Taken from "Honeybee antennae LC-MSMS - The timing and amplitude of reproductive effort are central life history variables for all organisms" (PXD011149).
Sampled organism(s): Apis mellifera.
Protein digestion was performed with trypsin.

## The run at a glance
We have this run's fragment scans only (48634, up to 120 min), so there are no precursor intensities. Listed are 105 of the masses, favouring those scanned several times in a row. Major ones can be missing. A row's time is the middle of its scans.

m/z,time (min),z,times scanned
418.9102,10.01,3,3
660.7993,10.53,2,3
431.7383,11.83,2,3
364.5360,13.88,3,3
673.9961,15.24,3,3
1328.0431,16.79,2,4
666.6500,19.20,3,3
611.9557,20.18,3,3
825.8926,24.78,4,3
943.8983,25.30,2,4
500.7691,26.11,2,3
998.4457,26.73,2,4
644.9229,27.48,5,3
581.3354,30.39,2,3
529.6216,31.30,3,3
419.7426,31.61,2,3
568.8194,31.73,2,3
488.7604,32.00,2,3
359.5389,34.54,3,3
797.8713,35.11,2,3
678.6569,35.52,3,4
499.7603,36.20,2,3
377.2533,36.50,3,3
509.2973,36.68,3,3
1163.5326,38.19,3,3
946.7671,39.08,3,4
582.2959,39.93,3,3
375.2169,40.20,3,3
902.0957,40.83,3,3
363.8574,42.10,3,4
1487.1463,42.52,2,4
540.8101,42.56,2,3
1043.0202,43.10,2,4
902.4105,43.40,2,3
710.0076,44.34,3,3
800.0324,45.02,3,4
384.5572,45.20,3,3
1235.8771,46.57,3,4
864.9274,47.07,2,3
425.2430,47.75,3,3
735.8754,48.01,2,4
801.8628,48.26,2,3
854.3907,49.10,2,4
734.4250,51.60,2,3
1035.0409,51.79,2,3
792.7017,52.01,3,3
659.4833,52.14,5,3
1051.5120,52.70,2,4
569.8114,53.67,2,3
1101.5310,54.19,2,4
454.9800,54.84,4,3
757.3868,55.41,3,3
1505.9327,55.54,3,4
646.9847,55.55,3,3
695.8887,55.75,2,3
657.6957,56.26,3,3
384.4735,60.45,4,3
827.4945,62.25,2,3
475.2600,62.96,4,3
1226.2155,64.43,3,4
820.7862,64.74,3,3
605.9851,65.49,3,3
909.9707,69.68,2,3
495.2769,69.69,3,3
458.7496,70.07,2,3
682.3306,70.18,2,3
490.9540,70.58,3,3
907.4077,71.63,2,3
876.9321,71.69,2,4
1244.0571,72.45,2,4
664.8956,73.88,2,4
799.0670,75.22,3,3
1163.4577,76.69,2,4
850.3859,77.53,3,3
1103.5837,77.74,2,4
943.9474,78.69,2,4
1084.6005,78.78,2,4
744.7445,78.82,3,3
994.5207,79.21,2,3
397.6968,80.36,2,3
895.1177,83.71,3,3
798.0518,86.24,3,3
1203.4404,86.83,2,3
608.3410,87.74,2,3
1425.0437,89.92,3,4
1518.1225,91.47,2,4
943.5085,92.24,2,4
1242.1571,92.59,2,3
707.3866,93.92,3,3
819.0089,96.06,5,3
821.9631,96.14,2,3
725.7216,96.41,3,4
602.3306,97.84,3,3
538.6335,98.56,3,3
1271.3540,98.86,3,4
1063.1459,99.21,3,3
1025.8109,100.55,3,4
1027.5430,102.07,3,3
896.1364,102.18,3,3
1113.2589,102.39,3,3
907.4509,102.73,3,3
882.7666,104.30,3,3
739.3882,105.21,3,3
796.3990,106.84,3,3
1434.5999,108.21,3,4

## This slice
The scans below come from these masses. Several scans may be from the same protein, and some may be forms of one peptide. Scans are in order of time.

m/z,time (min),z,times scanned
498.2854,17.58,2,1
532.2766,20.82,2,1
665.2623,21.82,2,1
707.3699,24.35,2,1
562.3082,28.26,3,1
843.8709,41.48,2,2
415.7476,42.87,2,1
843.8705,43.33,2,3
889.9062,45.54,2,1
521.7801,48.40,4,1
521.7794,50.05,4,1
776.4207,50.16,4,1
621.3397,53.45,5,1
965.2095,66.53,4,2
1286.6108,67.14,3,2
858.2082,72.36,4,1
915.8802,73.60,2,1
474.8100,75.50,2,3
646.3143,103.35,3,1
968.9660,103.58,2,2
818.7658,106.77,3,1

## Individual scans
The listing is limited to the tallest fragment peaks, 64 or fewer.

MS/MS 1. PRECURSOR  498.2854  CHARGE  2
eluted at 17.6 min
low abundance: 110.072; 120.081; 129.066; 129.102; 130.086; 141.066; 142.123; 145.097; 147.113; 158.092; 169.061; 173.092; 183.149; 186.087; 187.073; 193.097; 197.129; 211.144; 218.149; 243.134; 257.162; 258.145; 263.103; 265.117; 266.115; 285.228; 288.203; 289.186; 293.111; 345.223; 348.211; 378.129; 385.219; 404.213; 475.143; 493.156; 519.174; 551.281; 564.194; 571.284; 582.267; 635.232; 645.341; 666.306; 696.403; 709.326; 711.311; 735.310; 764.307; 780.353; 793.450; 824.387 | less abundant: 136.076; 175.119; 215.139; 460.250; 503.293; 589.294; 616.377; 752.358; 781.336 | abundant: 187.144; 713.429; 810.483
Assignment: ANPPLTNLR
Estimated confidence: 99%
From: Protein borderless isoform X1 (LOC551628, A0A7M7H2N3)
Peak assignments: {"713.43": "y6", "810.48": "y7", "187.14": "internal LT-CO", "215.14": "internal LT", "503.29": "y4", "616.38": "y5", "175.12": "y1", "186.09": "b2", "197.13": "internal LT-H2O", "169.06": "b2-NH3", "183.15": "internal PL-CO", "696.40": "y6-NH3", "158.09": "a2", "385.22": "y3-NH3", "211.14": "internal PL", "288.20": "y2", "348.21": "y6-H2O²⁺", "793.45": "y7-NH3", "266.12": "b3-NH3"}

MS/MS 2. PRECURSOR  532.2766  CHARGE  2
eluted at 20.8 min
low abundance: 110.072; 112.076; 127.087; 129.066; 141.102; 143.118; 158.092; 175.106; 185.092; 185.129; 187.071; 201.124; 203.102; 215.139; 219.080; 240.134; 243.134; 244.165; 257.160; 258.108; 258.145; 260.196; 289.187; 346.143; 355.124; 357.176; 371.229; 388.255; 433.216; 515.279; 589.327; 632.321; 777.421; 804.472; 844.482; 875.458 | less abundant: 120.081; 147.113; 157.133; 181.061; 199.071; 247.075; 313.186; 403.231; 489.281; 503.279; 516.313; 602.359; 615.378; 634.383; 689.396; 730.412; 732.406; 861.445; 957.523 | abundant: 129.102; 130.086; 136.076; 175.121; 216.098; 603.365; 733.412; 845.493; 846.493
Assignment: TTMDVINAAK
Estimated confidence: 99%
From: Catenin alpha isoform X1 (552850, A0A7M7LN45)
Peak assignments: {"130.09": "y1-NH3", "129.10": "y1-H2O", "147.11": "y1", "730.41": "y7", "861.45": "y8", "403.23": "y4", "615.38": "y6", "516.31": "y5", "185.09": "b2-H2O", "203.10": "b2", "175.11": "a2", "289.19": "y3", "201.12": "y2-NH3"}

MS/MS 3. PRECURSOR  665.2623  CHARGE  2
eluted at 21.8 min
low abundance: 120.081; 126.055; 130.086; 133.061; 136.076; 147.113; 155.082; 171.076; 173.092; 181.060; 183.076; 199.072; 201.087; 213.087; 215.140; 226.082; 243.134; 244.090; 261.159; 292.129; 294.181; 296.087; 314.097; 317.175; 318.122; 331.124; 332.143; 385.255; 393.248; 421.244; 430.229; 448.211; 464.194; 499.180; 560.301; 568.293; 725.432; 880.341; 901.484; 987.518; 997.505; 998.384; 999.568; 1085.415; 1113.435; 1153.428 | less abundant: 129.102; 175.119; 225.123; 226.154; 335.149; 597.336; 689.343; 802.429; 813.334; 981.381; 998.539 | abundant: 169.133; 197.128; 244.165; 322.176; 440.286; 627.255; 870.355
Assignment: ESDQGWYEC[Carbamidomethyl]R
Estimated confidence: 99%
From: Protein borderless isoform X1 (LOC551628, A0A7M7H2N3)
Peak assignments: {"870.36": "y6", "627.26": "y4", "813.33": "y5", "175.12": "y1", "335.15": "y2", "981.38": "y7-NH3", "464.19": "y3", "499.18": "b5-H2O", "318.12": "y2-NH3", "314.10": "b3-H2O", "331.12": "internal SDQ", "136.08": "Imm-Y", "1113.44": "y8", "199.07": "b2-H2O"}

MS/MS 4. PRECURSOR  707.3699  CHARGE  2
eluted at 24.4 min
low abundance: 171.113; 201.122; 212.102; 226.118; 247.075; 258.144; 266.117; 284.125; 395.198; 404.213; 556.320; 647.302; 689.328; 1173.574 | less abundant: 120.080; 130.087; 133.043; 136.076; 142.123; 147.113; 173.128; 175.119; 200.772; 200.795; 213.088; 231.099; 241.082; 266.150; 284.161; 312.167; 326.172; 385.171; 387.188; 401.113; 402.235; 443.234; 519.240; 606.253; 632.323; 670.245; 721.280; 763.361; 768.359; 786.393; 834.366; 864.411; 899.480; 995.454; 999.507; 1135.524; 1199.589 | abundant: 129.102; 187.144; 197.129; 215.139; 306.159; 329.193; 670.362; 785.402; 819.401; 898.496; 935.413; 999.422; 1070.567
Assignment: ITEATIN[Deamidated]NLNPGR
Estimated confidence: 98%
From: Protein borderless isoform X1 (LOC551628, A0A7M7H2N3)
Peak assignments: {"785.40": "y7", "670.36": "y6", "197.13": "b2-H2O", "187.14": "a2", "1070.57": "y10", "329.19": "y3", "215.14": "b2", "175.12": "y1", "999.51": "y9", "1199.59": "y11", "312.17": "y3-NH3", "326.17": "b3-H2O", "768.36": "y7-NH3", "443.23": "y4", "556.32": "y5"}

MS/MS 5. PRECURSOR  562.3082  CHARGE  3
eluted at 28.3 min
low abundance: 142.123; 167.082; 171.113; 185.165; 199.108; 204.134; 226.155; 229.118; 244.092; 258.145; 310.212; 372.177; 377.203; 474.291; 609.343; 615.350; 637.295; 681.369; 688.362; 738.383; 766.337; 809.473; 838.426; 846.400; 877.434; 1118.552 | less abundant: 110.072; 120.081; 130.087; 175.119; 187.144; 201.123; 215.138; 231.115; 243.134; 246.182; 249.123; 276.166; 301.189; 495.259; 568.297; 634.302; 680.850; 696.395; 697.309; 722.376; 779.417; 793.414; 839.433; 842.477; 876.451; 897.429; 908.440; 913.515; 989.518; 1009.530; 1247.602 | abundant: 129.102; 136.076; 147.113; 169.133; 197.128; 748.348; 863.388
Assignment: KPVIEEIKNEQTEK
Estimated confidence: 99%
From: SAP domain-containing ribonucleoprotein isoform X1 (LOC551151, A0A7M7R7U7)
Peak assignments: {"129.10": "y1-H2O", "748.35": "y6", "147.11": "y1", "130.09": "y1-NH3", "876.45": "y7", "1247.60": "y10", "696.40": "b6", "989.52": "y8", "680.85": "y11²⁺", "568.30": "internal PVIEE", "495.26": "y8²⁺", "634.30": "y5", "226.16": "b2", "1118.55": "y9", "372.18": "internal IEE", "377.20": "y3", "809.47": "b7", "310.21": "internal PVI", "258.15": "y2-H2O"}

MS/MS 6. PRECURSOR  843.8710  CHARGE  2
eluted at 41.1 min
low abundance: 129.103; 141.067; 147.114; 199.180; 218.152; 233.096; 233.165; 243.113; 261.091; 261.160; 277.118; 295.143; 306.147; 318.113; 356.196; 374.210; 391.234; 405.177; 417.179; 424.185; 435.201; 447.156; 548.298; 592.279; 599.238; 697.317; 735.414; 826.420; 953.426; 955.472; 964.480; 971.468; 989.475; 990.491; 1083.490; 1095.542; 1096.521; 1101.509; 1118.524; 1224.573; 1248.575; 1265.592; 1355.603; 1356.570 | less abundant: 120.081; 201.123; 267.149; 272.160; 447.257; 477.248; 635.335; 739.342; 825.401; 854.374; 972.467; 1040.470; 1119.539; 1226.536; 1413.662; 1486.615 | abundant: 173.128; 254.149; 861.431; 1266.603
Assignment: TVMEGESVDFDC[Carbamidomethyl]VAK
Estimated confidence: 99%
From: Protein borderless isoform X1 (LOC551628, A0A7M7H2N3)
Peak assignments: {"173.13": "a2", "201.12": "b2", "120.08": "Imm-F", "1040.47": "y9", "854.37": "y7", "1226.54": "y11", "1486.62": "y13", "739.34": "y6", "477.25": "y4", "147.11": "y1", "129.10": "y1-H2O", "1355.60": "y12", "953.43": "y8", "592.28": "y5", "318.11": "internal MEG", "417.18": "internal VMEG", "218.15": "y2", "447.16": "internal MEGE"}
Likely also present: GTIFFEQPESTNSVK (2+), giving b3 272.16, y4 447.26, y6 635.34, y8 861.43

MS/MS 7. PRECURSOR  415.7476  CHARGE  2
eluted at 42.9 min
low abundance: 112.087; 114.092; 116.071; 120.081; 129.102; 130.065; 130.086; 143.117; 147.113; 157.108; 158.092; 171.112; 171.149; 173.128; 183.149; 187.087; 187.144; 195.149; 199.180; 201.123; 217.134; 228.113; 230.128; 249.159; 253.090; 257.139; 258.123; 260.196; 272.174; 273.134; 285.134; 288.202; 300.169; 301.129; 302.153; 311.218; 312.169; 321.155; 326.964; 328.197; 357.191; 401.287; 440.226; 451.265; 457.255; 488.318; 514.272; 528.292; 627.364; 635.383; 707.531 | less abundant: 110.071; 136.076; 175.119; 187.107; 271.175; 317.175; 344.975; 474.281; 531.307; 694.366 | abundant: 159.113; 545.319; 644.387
Assignment: SVVAWLR
Estimated confidence: 99%
From: Protein borderless isoform X1 (LOC551628, A0A7M7H2N3)
Peak assignments: {"644.39": "y5", "159.11": "a2", "545.32": "y4", "175.12": "y1", "474.28": "y3", "187.11": "b2", "271.18": "y2-NH3", "288.20": "y2", "357.19": "internal VAW", "143.12": "internal VA-CO", "258.12": "internal AW", "457.26": "y3-NH3", "158.09": "y1-NH3", "272.17": "internal WL-CO", "171.11": "internal VA", "627.36": "y5-NH3", "528.29": "y4-NH3", "157.11": "y1-H2O", "230.13": "internal AW-CO", "300.17": "internal WL", "112.09": "Imm-R-NH3"}

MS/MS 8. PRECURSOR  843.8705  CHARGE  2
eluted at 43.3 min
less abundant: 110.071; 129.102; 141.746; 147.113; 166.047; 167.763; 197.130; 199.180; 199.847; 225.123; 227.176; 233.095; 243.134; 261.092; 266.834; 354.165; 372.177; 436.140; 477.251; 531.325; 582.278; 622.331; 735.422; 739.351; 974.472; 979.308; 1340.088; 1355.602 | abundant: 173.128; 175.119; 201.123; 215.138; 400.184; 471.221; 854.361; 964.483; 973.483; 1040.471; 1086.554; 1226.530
Same precursor as scan 6, but 2 min later. Shared peaks include scan 6's b2, y1, y4, y6, y7, y9, y11 and y12.
Assignment: TVMEGESVDFDC[Carbamidomethyl]VAK
Estimated confidence: 99%
From: Protein borderless isoform X1 (LOC551628, A0A7M7H2N3)
Peak assignments: {"173.13": "a2", "1040.47": "y9", "201.12": "b2", "854.36": "y7", "1226.53": "y11", "1355.60": "y12", "129.10": "y1-H2O", "477.25": "y4", "739.35": "y6", "147.11": "y1"}

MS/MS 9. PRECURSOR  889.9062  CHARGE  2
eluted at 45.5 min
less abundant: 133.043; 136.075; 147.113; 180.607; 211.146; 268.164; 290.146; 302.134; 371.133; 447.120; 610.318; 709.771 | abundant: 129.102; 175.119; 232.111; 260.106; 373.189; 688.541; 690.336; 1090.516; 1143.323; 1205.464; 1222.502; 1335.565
Assignment: C[Carbamidomethyl]VLALQEC[Carbamidomethyl]DADTLDR
Estimated confidence: 99%
From: Catenin alpha isoform X1 (552850, A0A7M7LN45)
Peak assignments: {"232.11": "a2", "175.12": "y1", "260.11": "b2", "1205.46": "y10-NH3", "373.19": "b3", "1222.50": "y10", "690.34": "y6", "133.04": "a1", "290.15": "y2"}

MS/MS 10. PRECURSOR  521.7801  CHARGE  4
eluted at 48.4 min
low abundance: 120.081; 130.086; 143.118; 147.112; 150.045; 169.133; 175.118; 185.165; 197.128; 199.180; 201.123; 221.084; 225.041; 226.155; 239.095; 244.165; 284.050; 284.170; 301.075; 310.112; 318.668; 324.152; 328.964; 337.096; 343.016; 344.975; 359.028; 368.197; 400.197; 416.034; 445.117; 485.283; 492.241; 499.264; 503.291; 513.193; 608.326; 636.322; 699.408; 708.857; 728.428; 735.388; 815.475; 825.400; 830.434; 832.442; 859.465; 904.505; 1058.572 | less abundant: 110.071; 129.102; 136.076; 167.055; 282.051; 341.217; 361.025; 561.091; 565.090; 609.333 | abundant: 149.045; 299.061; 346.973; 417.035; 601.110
Assignment: HVYVHVPPPEAPEYKPPK
Estimated confidence: 99%
From: a variant or close relative of Glycine-rich cuticle protein (552281, A0A7M6UCP1)
Peak assignments: {"136.08": "Imm-Y", "129.10": "y1-H2O", "341.22": "y3", "110.07": "Imm-H", "499.26": "b4", "147.11": "y1", "636.32": "b5", "244.17": "y2", "735.39": "b6", "130.09": "y1-NH3", "832.44": "b7", "608.33": "a5", "400.20": "b3", "368.20": "b6²⁺", "226.16": "y2-H2O", "318.67": "b5²⁺"}

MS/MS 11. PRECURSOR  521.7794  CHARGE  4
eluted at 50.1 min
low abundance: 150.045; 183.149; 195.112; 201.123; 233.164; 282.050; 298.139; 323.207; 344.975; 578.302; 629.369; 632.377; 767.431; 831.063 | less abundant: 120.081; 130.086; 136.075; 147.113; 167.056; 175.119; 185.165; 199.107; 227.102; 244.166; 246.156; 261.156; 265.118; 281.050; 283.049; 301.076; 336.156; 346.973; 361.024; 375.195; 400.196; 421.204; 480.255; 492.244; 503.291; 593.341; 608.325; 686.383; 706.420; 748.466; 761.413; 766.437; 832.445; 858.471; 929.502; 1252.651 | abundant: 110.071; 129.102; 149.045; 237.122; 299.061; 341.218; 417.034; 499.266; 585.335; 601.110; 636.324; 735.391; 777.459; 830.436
Same precursor as scan 10, but 2 min later. Recurring here: that scan's b3, b4, b5, b6, b7, y1, y2 and y3.
Assignment: HVYVHVPPPEAPEYKPPK
Estimated confidence: 99%
From: a variant or close relative of Glycine-rich cuticle protein (552281, A0A7M6UCP1)
Peak assignments: {"129.10": "y1-H2O", "341.22": "y3", "636.32": "b5", "110.07": "Imm-H", "735.39": "b6", "499.27": "b4", "832.45": "b7", "136.08": "Imm-Y", "858.47": "y7", "1252.65": "y11", "929.50": "b8", "147.11": "y1", "608.33": "a5", "244.17": "y2", "400.20": "b3", "492.24": "internal PPPEA", "130.09": "y1-NH3", "761.41": "y6", "323.21": "y3-H2O", "298.14": "internal PEA", "578.30": "b10²⁺", "632.38": "y5"}
Likely also present: TYALLFASR (2+), giving y1 175.12, b2 265.12, b3 336.16, y4 480.26, y5 593.34, y6 706.42, y7 777.46

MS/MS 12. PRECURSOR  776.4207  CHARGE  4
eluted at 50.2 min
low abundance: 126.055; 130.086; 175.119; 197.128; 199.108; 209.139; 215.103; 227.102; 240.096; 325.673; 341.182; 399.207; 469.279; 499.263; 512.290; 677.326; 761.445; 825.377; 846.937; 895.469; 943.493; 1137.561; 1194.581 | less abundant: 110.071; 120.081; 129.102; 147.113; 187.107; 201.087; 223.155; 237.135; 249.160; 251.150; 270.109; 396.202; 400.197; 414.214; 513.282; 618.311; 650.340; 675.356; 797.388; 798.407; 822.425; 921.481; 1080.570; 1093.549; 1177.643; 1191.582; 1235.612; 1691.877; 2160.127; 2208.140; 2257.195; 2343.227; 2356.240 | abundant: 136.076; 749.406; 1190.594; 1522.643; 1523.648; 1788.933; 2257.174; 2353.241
Assignment: HIYVHVPPPEAPEDRPARPIAPPPPPQK
Estimated confidence: 90%
From: Glycine-rich cuticle protein (552281, A0A7M6UCP1)
Peak assignments: {"136.08": "Imm-Y", "749.41": "b6", "110.07": "Imm-H", "2343.23": "b21", "2257.20": "y21", "400.20": "internal YVH", "223.16": "a2", "1177.64": "y22²⁺", "129.10": "y1-H2O", "251.15": "b2", "650.34": "b5", "513.28": "b4", "1080.57": "y20²⁺", "396.20": "b3-H2O", "2160.13": "y20", "414.21": "b3", "147.11": "y1", "943.49": "b26³⁺", "761.45": "y14²⁺", "325.67": "b5²⁺", "499.26": "internal YVHV", "130.09": "y1-NH3", "469.28": "y4"}

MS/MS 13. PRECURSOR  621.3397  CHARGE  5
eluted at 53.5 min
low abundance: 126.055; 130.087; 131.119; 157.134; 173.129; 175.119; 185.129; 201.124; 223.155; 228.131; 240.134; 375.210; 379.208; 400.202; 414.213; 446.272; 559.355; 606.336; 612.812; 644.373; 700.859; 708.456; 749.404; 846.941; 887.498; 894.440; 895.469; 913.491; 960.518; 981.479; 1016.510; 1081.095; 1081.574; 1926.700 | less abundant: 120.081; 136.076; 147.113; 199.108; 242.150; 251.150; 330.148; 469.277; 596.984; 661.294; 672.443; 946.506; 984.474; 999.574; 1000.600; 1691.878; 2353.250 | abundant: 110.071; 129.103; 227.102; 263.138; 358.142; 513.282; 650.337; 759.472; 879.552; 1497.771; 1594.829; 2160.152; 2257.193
The same neutral mass as scan 12, at another charge, but 3 min later. Recurring here: that scan's b3, b4, b5, b6, y1, y4, y20 and y21.
Assignment: HIYVHVPPPEAPEDRPARPIAPPPPPQK
Estimated confidence: 90%
From: Glycine-rich cuticle protein (552281, A0A7M6UCP1)
Peak assignments: {"2160.15": "y20", "2257.19": "y21", "650.34": "b5", "110.07": "Imm-H", "129.10": "y1-H2O", "513.28": "b4", "251.15": "b2", "147.11": "y1", "136.08": "Imm-Y", "469.28": "y4", "749.40": "b6", "130.09": "y1-NH3", "375.21": "b6²⁺", "414.21": "b3", "223.16": "a2"}

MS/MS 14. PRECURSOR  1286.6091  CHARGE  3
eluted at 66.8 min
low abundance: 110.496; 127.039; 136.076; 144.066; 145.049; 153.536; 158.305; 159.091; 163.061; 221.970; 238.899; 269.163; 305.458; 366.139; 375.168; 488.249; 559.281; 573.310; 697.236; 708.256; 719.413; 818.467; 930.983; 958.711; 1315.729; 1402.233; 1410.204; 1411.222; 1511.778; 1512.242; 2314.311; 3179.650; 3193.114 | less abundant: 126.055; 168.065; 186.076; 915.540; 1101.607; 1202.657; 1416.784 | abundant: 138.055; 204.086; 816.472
Assignment: unknown

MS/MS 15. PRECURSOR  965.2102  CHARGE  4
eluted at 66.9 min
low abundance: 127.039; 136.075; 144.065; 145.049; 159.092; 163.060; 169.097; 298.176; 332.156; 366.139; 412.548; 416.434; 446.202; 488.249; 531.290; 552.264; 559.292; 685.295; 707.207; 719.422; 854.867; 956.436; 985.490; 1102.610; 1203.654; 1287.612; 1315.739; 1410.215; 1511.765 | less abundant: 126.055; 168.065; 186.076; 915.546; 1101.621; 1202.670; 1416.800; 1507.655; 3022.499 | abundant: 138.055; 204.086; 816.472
Assignment: APYNLSANSSNNAVTLTWVPGYVRPK, glycosylated (about 1038 Da of glycan, composition uncertain)
Estimated confidence: 90%
From: Protein borderless isoform X1 (LOC551628, A0A7M7H2N3)
Peak assignments: {"816.47": "y7", "204.09": "HexNAc", "138.06": "HexNAc fragment", "168.07": "HexNAc-2H2O", "3022.50": "Y1", "915.55": "y8", "1101.62": "y9", "186.08": "HexNAc-H2O", "1416.80": "y12", "1202.67": "y10", "366.14": "HexHexNAc", "159.09": "Imm-W", "1410.22": "Y0²⁺", "144.07": "HexNAc fragment", "559.29": "b5", "1315.74": "y11", "1511.77": "Y1²⁺", "719.42": "y6", "531.29": "a5", "446.20": "b4", "136.08": "Imm-Y", "169.10": "b2", "488.25": "internal PYNL", "332.16": "b3"}

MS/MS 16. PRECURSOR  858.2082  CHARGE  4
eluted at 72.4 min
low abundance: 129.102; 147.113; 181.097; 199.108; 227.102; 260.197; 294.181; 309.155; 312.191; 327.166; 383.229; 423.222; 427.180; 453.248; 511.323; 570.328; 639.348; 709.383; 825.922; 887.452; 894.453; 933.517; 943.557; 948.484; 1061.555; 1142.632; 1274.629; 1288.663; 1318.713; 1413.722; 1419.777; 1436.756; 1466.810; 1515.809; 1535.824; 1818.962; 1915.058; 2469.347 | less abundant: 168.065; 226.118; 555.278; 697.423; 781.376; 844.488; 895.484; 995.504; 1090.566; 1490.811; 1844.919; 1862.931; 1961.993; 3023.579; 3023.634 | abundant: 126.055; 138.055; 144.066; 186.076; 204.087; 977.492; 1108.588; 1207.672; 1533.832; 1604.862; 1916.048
Assignment: KPEEAPEITLPTIAPTQPSKPEVYFIK, carrying O-linked sugar of composition HexNAc2 (+406.159 Da) at an undetermined site
Estimated confidence: 90%
From: Glycine-rich cuticle protein (552281, A0A7M6UCP1)
Peak assignments: {"1533.83": "y13", "1916.05": "y17", "204.09": "HexNAc", "1108.59": "b10", "1207.67": "y10", "186.08": "HexNAc-H2O", "144.07": "HexNAc fragment", "977.49": "b9-H2O", "138.06": "HexNAc fragment", "1604.86": "y14", "995.50": "b9", "3023.63": "Y0", "895.48": "y7", "1490.81": "b14", "781.38": "b7", "555.28": "b5", "1090.57": "b10-H2O", "168.07": "HexNAc-2H2O", "226.12": "internal QP", "894.45": "b8", "383.23": "internal PTIA", "199.11": "internal PT", "1288.66": "b12-H2O", "129.10": "y1-H2O", "312.19": "internal TLP", "1318.71": "y11-NH3", "294.18": "internal TLP-H2O", "1515.81": "y13-H2O", "181.10": "internal PT-H2O", "1419.78": "b13", "227.10": "internal PE", "147.11": "y1", "309.16": "internal PTQ-H2O", "327.17": "internal PTQ", "427.18": "internal PEEA", "260.20": "y2", "570.33": "y4", "639.35": "y17³⁺", "2469.35": "y22"}

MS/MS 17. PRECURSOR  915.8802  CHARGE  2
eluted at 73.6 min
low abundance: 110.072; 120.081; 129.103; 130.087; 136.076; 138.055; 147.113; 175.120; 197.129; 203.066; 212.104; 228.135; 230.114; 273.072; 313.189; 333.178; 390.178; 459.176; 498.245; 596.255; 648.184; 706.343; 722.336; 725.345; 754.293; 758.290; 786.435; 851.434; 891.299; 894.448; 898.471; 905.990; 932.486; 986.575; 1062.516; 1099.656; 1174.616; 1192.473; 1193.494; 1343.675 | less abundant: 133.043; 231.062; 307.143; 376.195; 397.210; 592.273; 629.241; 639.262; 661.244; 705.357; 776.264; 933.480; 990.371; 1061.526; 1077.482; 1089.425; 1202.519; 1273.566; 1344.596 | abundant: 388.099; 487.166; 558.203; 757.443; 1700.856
Assignment: NLSEEELFDAC[Carbamidomethyl]ESC[Carbamidomethyl]K
Estimated confidence: 45%
From: Gametogenetin-binding protein 2-like (724214, A0A7M7LP03), if the peptide is right
Peak assignments: {"307.14": "y2", "1077.48": "b9", "133.04": "Imm-C(cam)", "147.11": "y1", "129.10": "y1-H2O", "754.29": "y6", "120.08": "Imm-F", "228.14": "b2", "130.09": "y1-NH3"}
Likely also present: VAMSHPTAVTAC[Carbamidomethyl]NLDLENLITDSNR (3+), giving y1 175.12, y3 376.20, y5 592.27, y6 705.36, b9 894.45, y8 932.49, y9 1061.53, y10 1174.62

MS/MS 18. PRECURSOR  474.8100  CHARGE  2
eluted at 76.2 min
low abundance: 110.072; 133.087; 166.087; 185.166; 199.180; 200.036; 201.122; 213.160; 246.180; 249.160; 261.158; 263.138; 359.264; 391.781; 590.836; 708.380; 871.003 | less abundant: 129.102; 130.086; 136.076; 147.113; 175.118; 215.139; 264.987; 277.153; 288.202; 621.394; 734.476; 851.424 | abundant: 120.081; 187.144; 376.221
Assignment: TLIYVLVK
Estimated confidence: 99%
From: Glycine-rich cuticle protein (552281, A0A7M6UCP1)
Peak assignments: {"187.14": "a2", "376.22": "internal IYV", "129.10": "y1-H2O", "215.14": "b2", "136.08": "Imm-Y", "147.11": "y1", "277.15": "internal IY", "130.09": "y1-NH3", "621.39": "y5", "734.48": "y6", "359.26": "y3", "246.18": "y2", "263.14": "internal YV", "249.16": "internal IY-CO", "213.16": "internal VL", "185.17": "internal VL-CO"}

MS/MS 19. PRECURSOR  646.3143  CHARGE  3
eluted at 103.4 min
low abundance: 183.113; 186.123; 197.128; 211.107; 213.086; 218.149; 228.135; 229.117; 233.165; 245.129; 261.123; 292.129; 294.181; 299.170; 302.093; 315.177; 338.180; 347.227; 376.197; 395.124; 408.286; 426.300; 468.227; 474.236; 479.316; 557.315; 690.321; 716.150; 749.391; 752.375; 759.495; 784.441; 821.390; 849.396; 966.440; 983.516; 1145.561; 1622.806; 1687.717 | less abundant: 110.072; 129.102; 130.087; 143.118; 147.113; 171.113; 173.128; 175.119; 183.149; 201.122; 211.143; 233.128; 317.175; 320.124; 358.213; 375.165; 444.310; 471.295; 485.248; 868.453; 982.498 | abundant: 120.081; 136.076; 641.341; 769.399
Assignment: DGFLFDPYNVQGVFYR
Estimated confidence: 99%
From: Protein borderless isoform X1 (LOC551628, A0A7M7H2N3)
Peak assignments: {"120.08": "Imm-F", "641.34": "y5", "769.40": "y6", "136.08": "Imm-Y", "320.12": "b3", "175.12": "y1", "375.17": "internal PYN", "485.25": "y3", "982.50": "y8", "868.45": "y7", "233.13": "internal PY-CO", "228.14": "internal VQ", "752.38": "y6-NH3", "213.09": "internal DP", "338.18": "y2", "468.23": "y3-NH3", "1145.56": "y9", "474.24": "internal PYNV", "292.13": "a3", "261.12": "internal PY"}

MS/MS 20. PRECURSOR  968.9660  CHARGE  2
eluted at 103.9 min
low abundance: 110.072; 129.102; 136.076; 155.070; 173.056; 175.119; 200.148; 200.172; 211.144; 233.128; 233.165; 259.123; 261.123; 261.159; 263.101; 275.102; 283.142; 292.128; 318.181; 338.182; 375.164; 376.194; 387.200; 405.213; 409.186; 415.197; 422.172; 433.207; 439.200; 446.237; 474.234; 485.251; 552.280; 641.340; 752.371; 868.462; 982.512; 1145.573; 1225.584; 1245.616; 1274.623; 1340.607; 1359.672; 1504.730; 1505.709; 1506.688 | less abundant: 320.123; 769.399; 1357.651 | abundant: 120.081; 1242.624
Same neutral mass as scan 19, at another charge. Recurring here: scan 19's y1, y2, y3, y5, y6, y7, y8 and y9.
Assignment: DGFLFDPYNVQGVFYR
Estimated confidence: 99%
From: Protein borderless isoform X1 (LOC551628, A0A7M7H2N3)
Peak assignments: {"1242.62": "y10", "120.08": "Imm-F", "320.12": "b3", "1357.65": "y11", "769.40": "y6", "982.51": "y8", "641.34": "y5", "1504.73": "y12", "485.25": "y3", "868.46": "y7", "433.21": "b4", "233.17": "internal FL-CO", "175.12": "y1", "375.16": "internal PYN", "1145.57": "y9", "474.23": "internal PYNV", "136.08": "Imm-Y", "292.13": "a3", "233.13": "internal PY-CO", "261.16": "internal FL", "752.37": "y6-NH3", "338.18": "y2", "405.21": "a4", "261.12": "internal PY", "318.18": "internal GFL", "415.20": "b4-H2O", "263.10": "internal FD", "173.06": "b2"}

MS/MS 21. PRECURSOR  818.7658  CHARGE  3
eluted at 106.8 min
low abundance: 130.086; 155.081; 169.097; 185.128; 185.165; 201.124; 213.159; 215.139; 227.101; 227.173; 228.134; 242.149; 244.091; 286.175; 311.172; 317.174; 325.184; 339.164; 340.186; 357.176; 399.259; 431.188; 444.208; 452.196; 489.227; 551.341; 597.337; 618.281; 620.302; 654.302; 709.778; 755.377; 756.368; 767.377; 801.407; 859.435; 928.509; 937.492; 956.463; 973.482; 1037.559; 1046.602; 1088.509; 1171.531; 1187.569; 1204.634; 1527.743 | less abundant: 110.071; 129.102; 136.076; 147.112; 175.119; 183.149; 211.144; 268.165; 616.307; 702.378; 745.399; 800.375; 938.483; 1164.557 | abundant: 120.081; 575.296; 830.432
Assignment: LATLLGMLDPLEVDNNGIPMTAR
Estimated confidence: 99%
From: 1-Cys peroxiredoxin (411852, A0A7M7R5T2)
Peak assignments: {"575.30": "y5", "745.40": "y7", "175.12": "y1", "268.17": "b3-H2O", "286.18": "b3", "973.48": "y9", "185.13": "b2", "1088.51": "y10", "755.38": "y14-NH3²⁺", "340.19": "internal PLE", "956.46": "y9-NH3", "1187.57": "y11", "859.44": "y8", "928.51": "b9", "399.26": "b4"}

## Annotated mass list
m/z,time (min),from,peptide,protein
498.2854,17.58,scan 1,ANPPLTNLR,Protein borderless isoform X1 (A0A7M7H2N3)
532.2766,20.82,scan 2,TTMDVINAAK,Catenin alpha isoform X1 (A0A7M7LN45)
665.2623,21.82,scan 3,ESDQGWYEC[Carbamidomethyl]R,Protein borderless isoform X1 (A0A7M7H2N3)
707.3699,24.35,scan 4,ITEATIN[Deamidated]NLNPGR,Protein borderless isoform X1 (A0A7M7H2N3)
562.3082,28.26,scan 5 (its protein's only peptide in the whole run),KPVIEEIKNEQTEK,SAP domain-containing ribonucleoprotein isoform X1 (A0A7M7R7U7) (rests on one peptide)
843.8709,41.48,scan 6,TVMEGESVDFDC[Carbamidomethyl]VAK,Protein borderless isoform X1 (A0A7M7H2N3)
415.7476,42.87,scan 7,SVVAWLR,Protein borderless isoform X1 (A0A7M7H2N3)
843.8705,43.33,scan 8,TVMEGESVDFDC[Carbamidomethyl]VAK,Protein borderless isoform X1 (A0A7M7H2N3)
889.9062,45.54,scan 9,C[Carbamidomethyl]VLALQEC[Carbamidomethyl]DADTLDR,Catenin alpha isoform X1 (A0A7M7LN45)
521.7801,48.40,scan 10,HVYVHVPPPEAPEYKPPK,a variant or close relative of Glycine-rich cuticle protein (A0A7M6UCP1)
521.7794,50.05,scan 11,HVYVHVPPPEAPEYKPPK,a variant or close relative of Glycine-rich cuticle protein (A0A7M6UCP1)
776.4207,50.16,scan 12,HIYVHVPPPEAPEDRPARPIAPPPPPQK,Glycine-rich cuticle protein (A0A7M6UCP1)
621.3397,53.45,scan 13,HIYVHVPPPEAPEDRPARPIAPPPPPQK,Glycine-rich cuticle protein (A0A7M6UCP1)
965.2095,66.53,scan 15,APYNLSANSSNNAVTLTWVPGYVRPK plus an N-glycan near 1038 Da; its composition is open,Protein borderless isoform X1 (A0A7M7H2N3)
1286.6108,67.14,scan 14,no label,-
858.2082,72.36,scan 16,KPEEAPEITLPTIAPTQPSKPEVYFIK + O-linked sugar of composition HexNAc2 (+406.159 Da) (site open),Glycine-rich cuticle protein (A0A7M6UCP1)
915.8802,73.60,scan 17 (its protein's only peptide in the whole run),NLSEEELFDAC[Carbamidomethyl]ESC[Carbamidomethyl]K (only a guess),"Gametogenetin-binding protein 2-like (A0A7M7LP03), if the peptide is right (rests on one peptide)"
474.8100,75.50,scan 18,TLIYVLVK,Glycine-rich cuticle protein (A0A7M6UCP1)
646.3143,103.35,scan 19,DGFLFDPYNVQGVFYR,Protein borderless isoform X1 (A0A7M7H2N3)
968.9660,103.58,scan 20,DGFLFDPYNVQGVFYR,Protein borderless isoform X1 (A0A7M7H2N3)
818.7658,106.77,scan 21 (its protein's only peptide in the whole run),LATLLGMLDPLEVDNNGIPMTAR,1-Cys peroxiredoxin (A0A7M7R5T2) (rests on one peptide)

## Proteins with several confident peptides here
- Scans 1, 3, 4, 6, 7, 8, 15, 19 and 20: 7 peptides of Protein borderless isoform X1 (LOC551628, A0A7M7H2N3). These scans cover residues 165-174, 219-233, 237-243, 328-336, 340-355, 494-519 and 544-556 of its 752 residues.
- Scans 2 and 9: 2 peptides of Catenin alpha isoform X1 (552850, A0A7M7LN45). These scans cover residues 531-545 and 752-761 of its 919 residues.
- Scans 10, 11, 12, 13, 16 and 18: 4 peptides of Glycine-rich cuticle protein (552281, A0A7M6UCP1) or of its close relatives.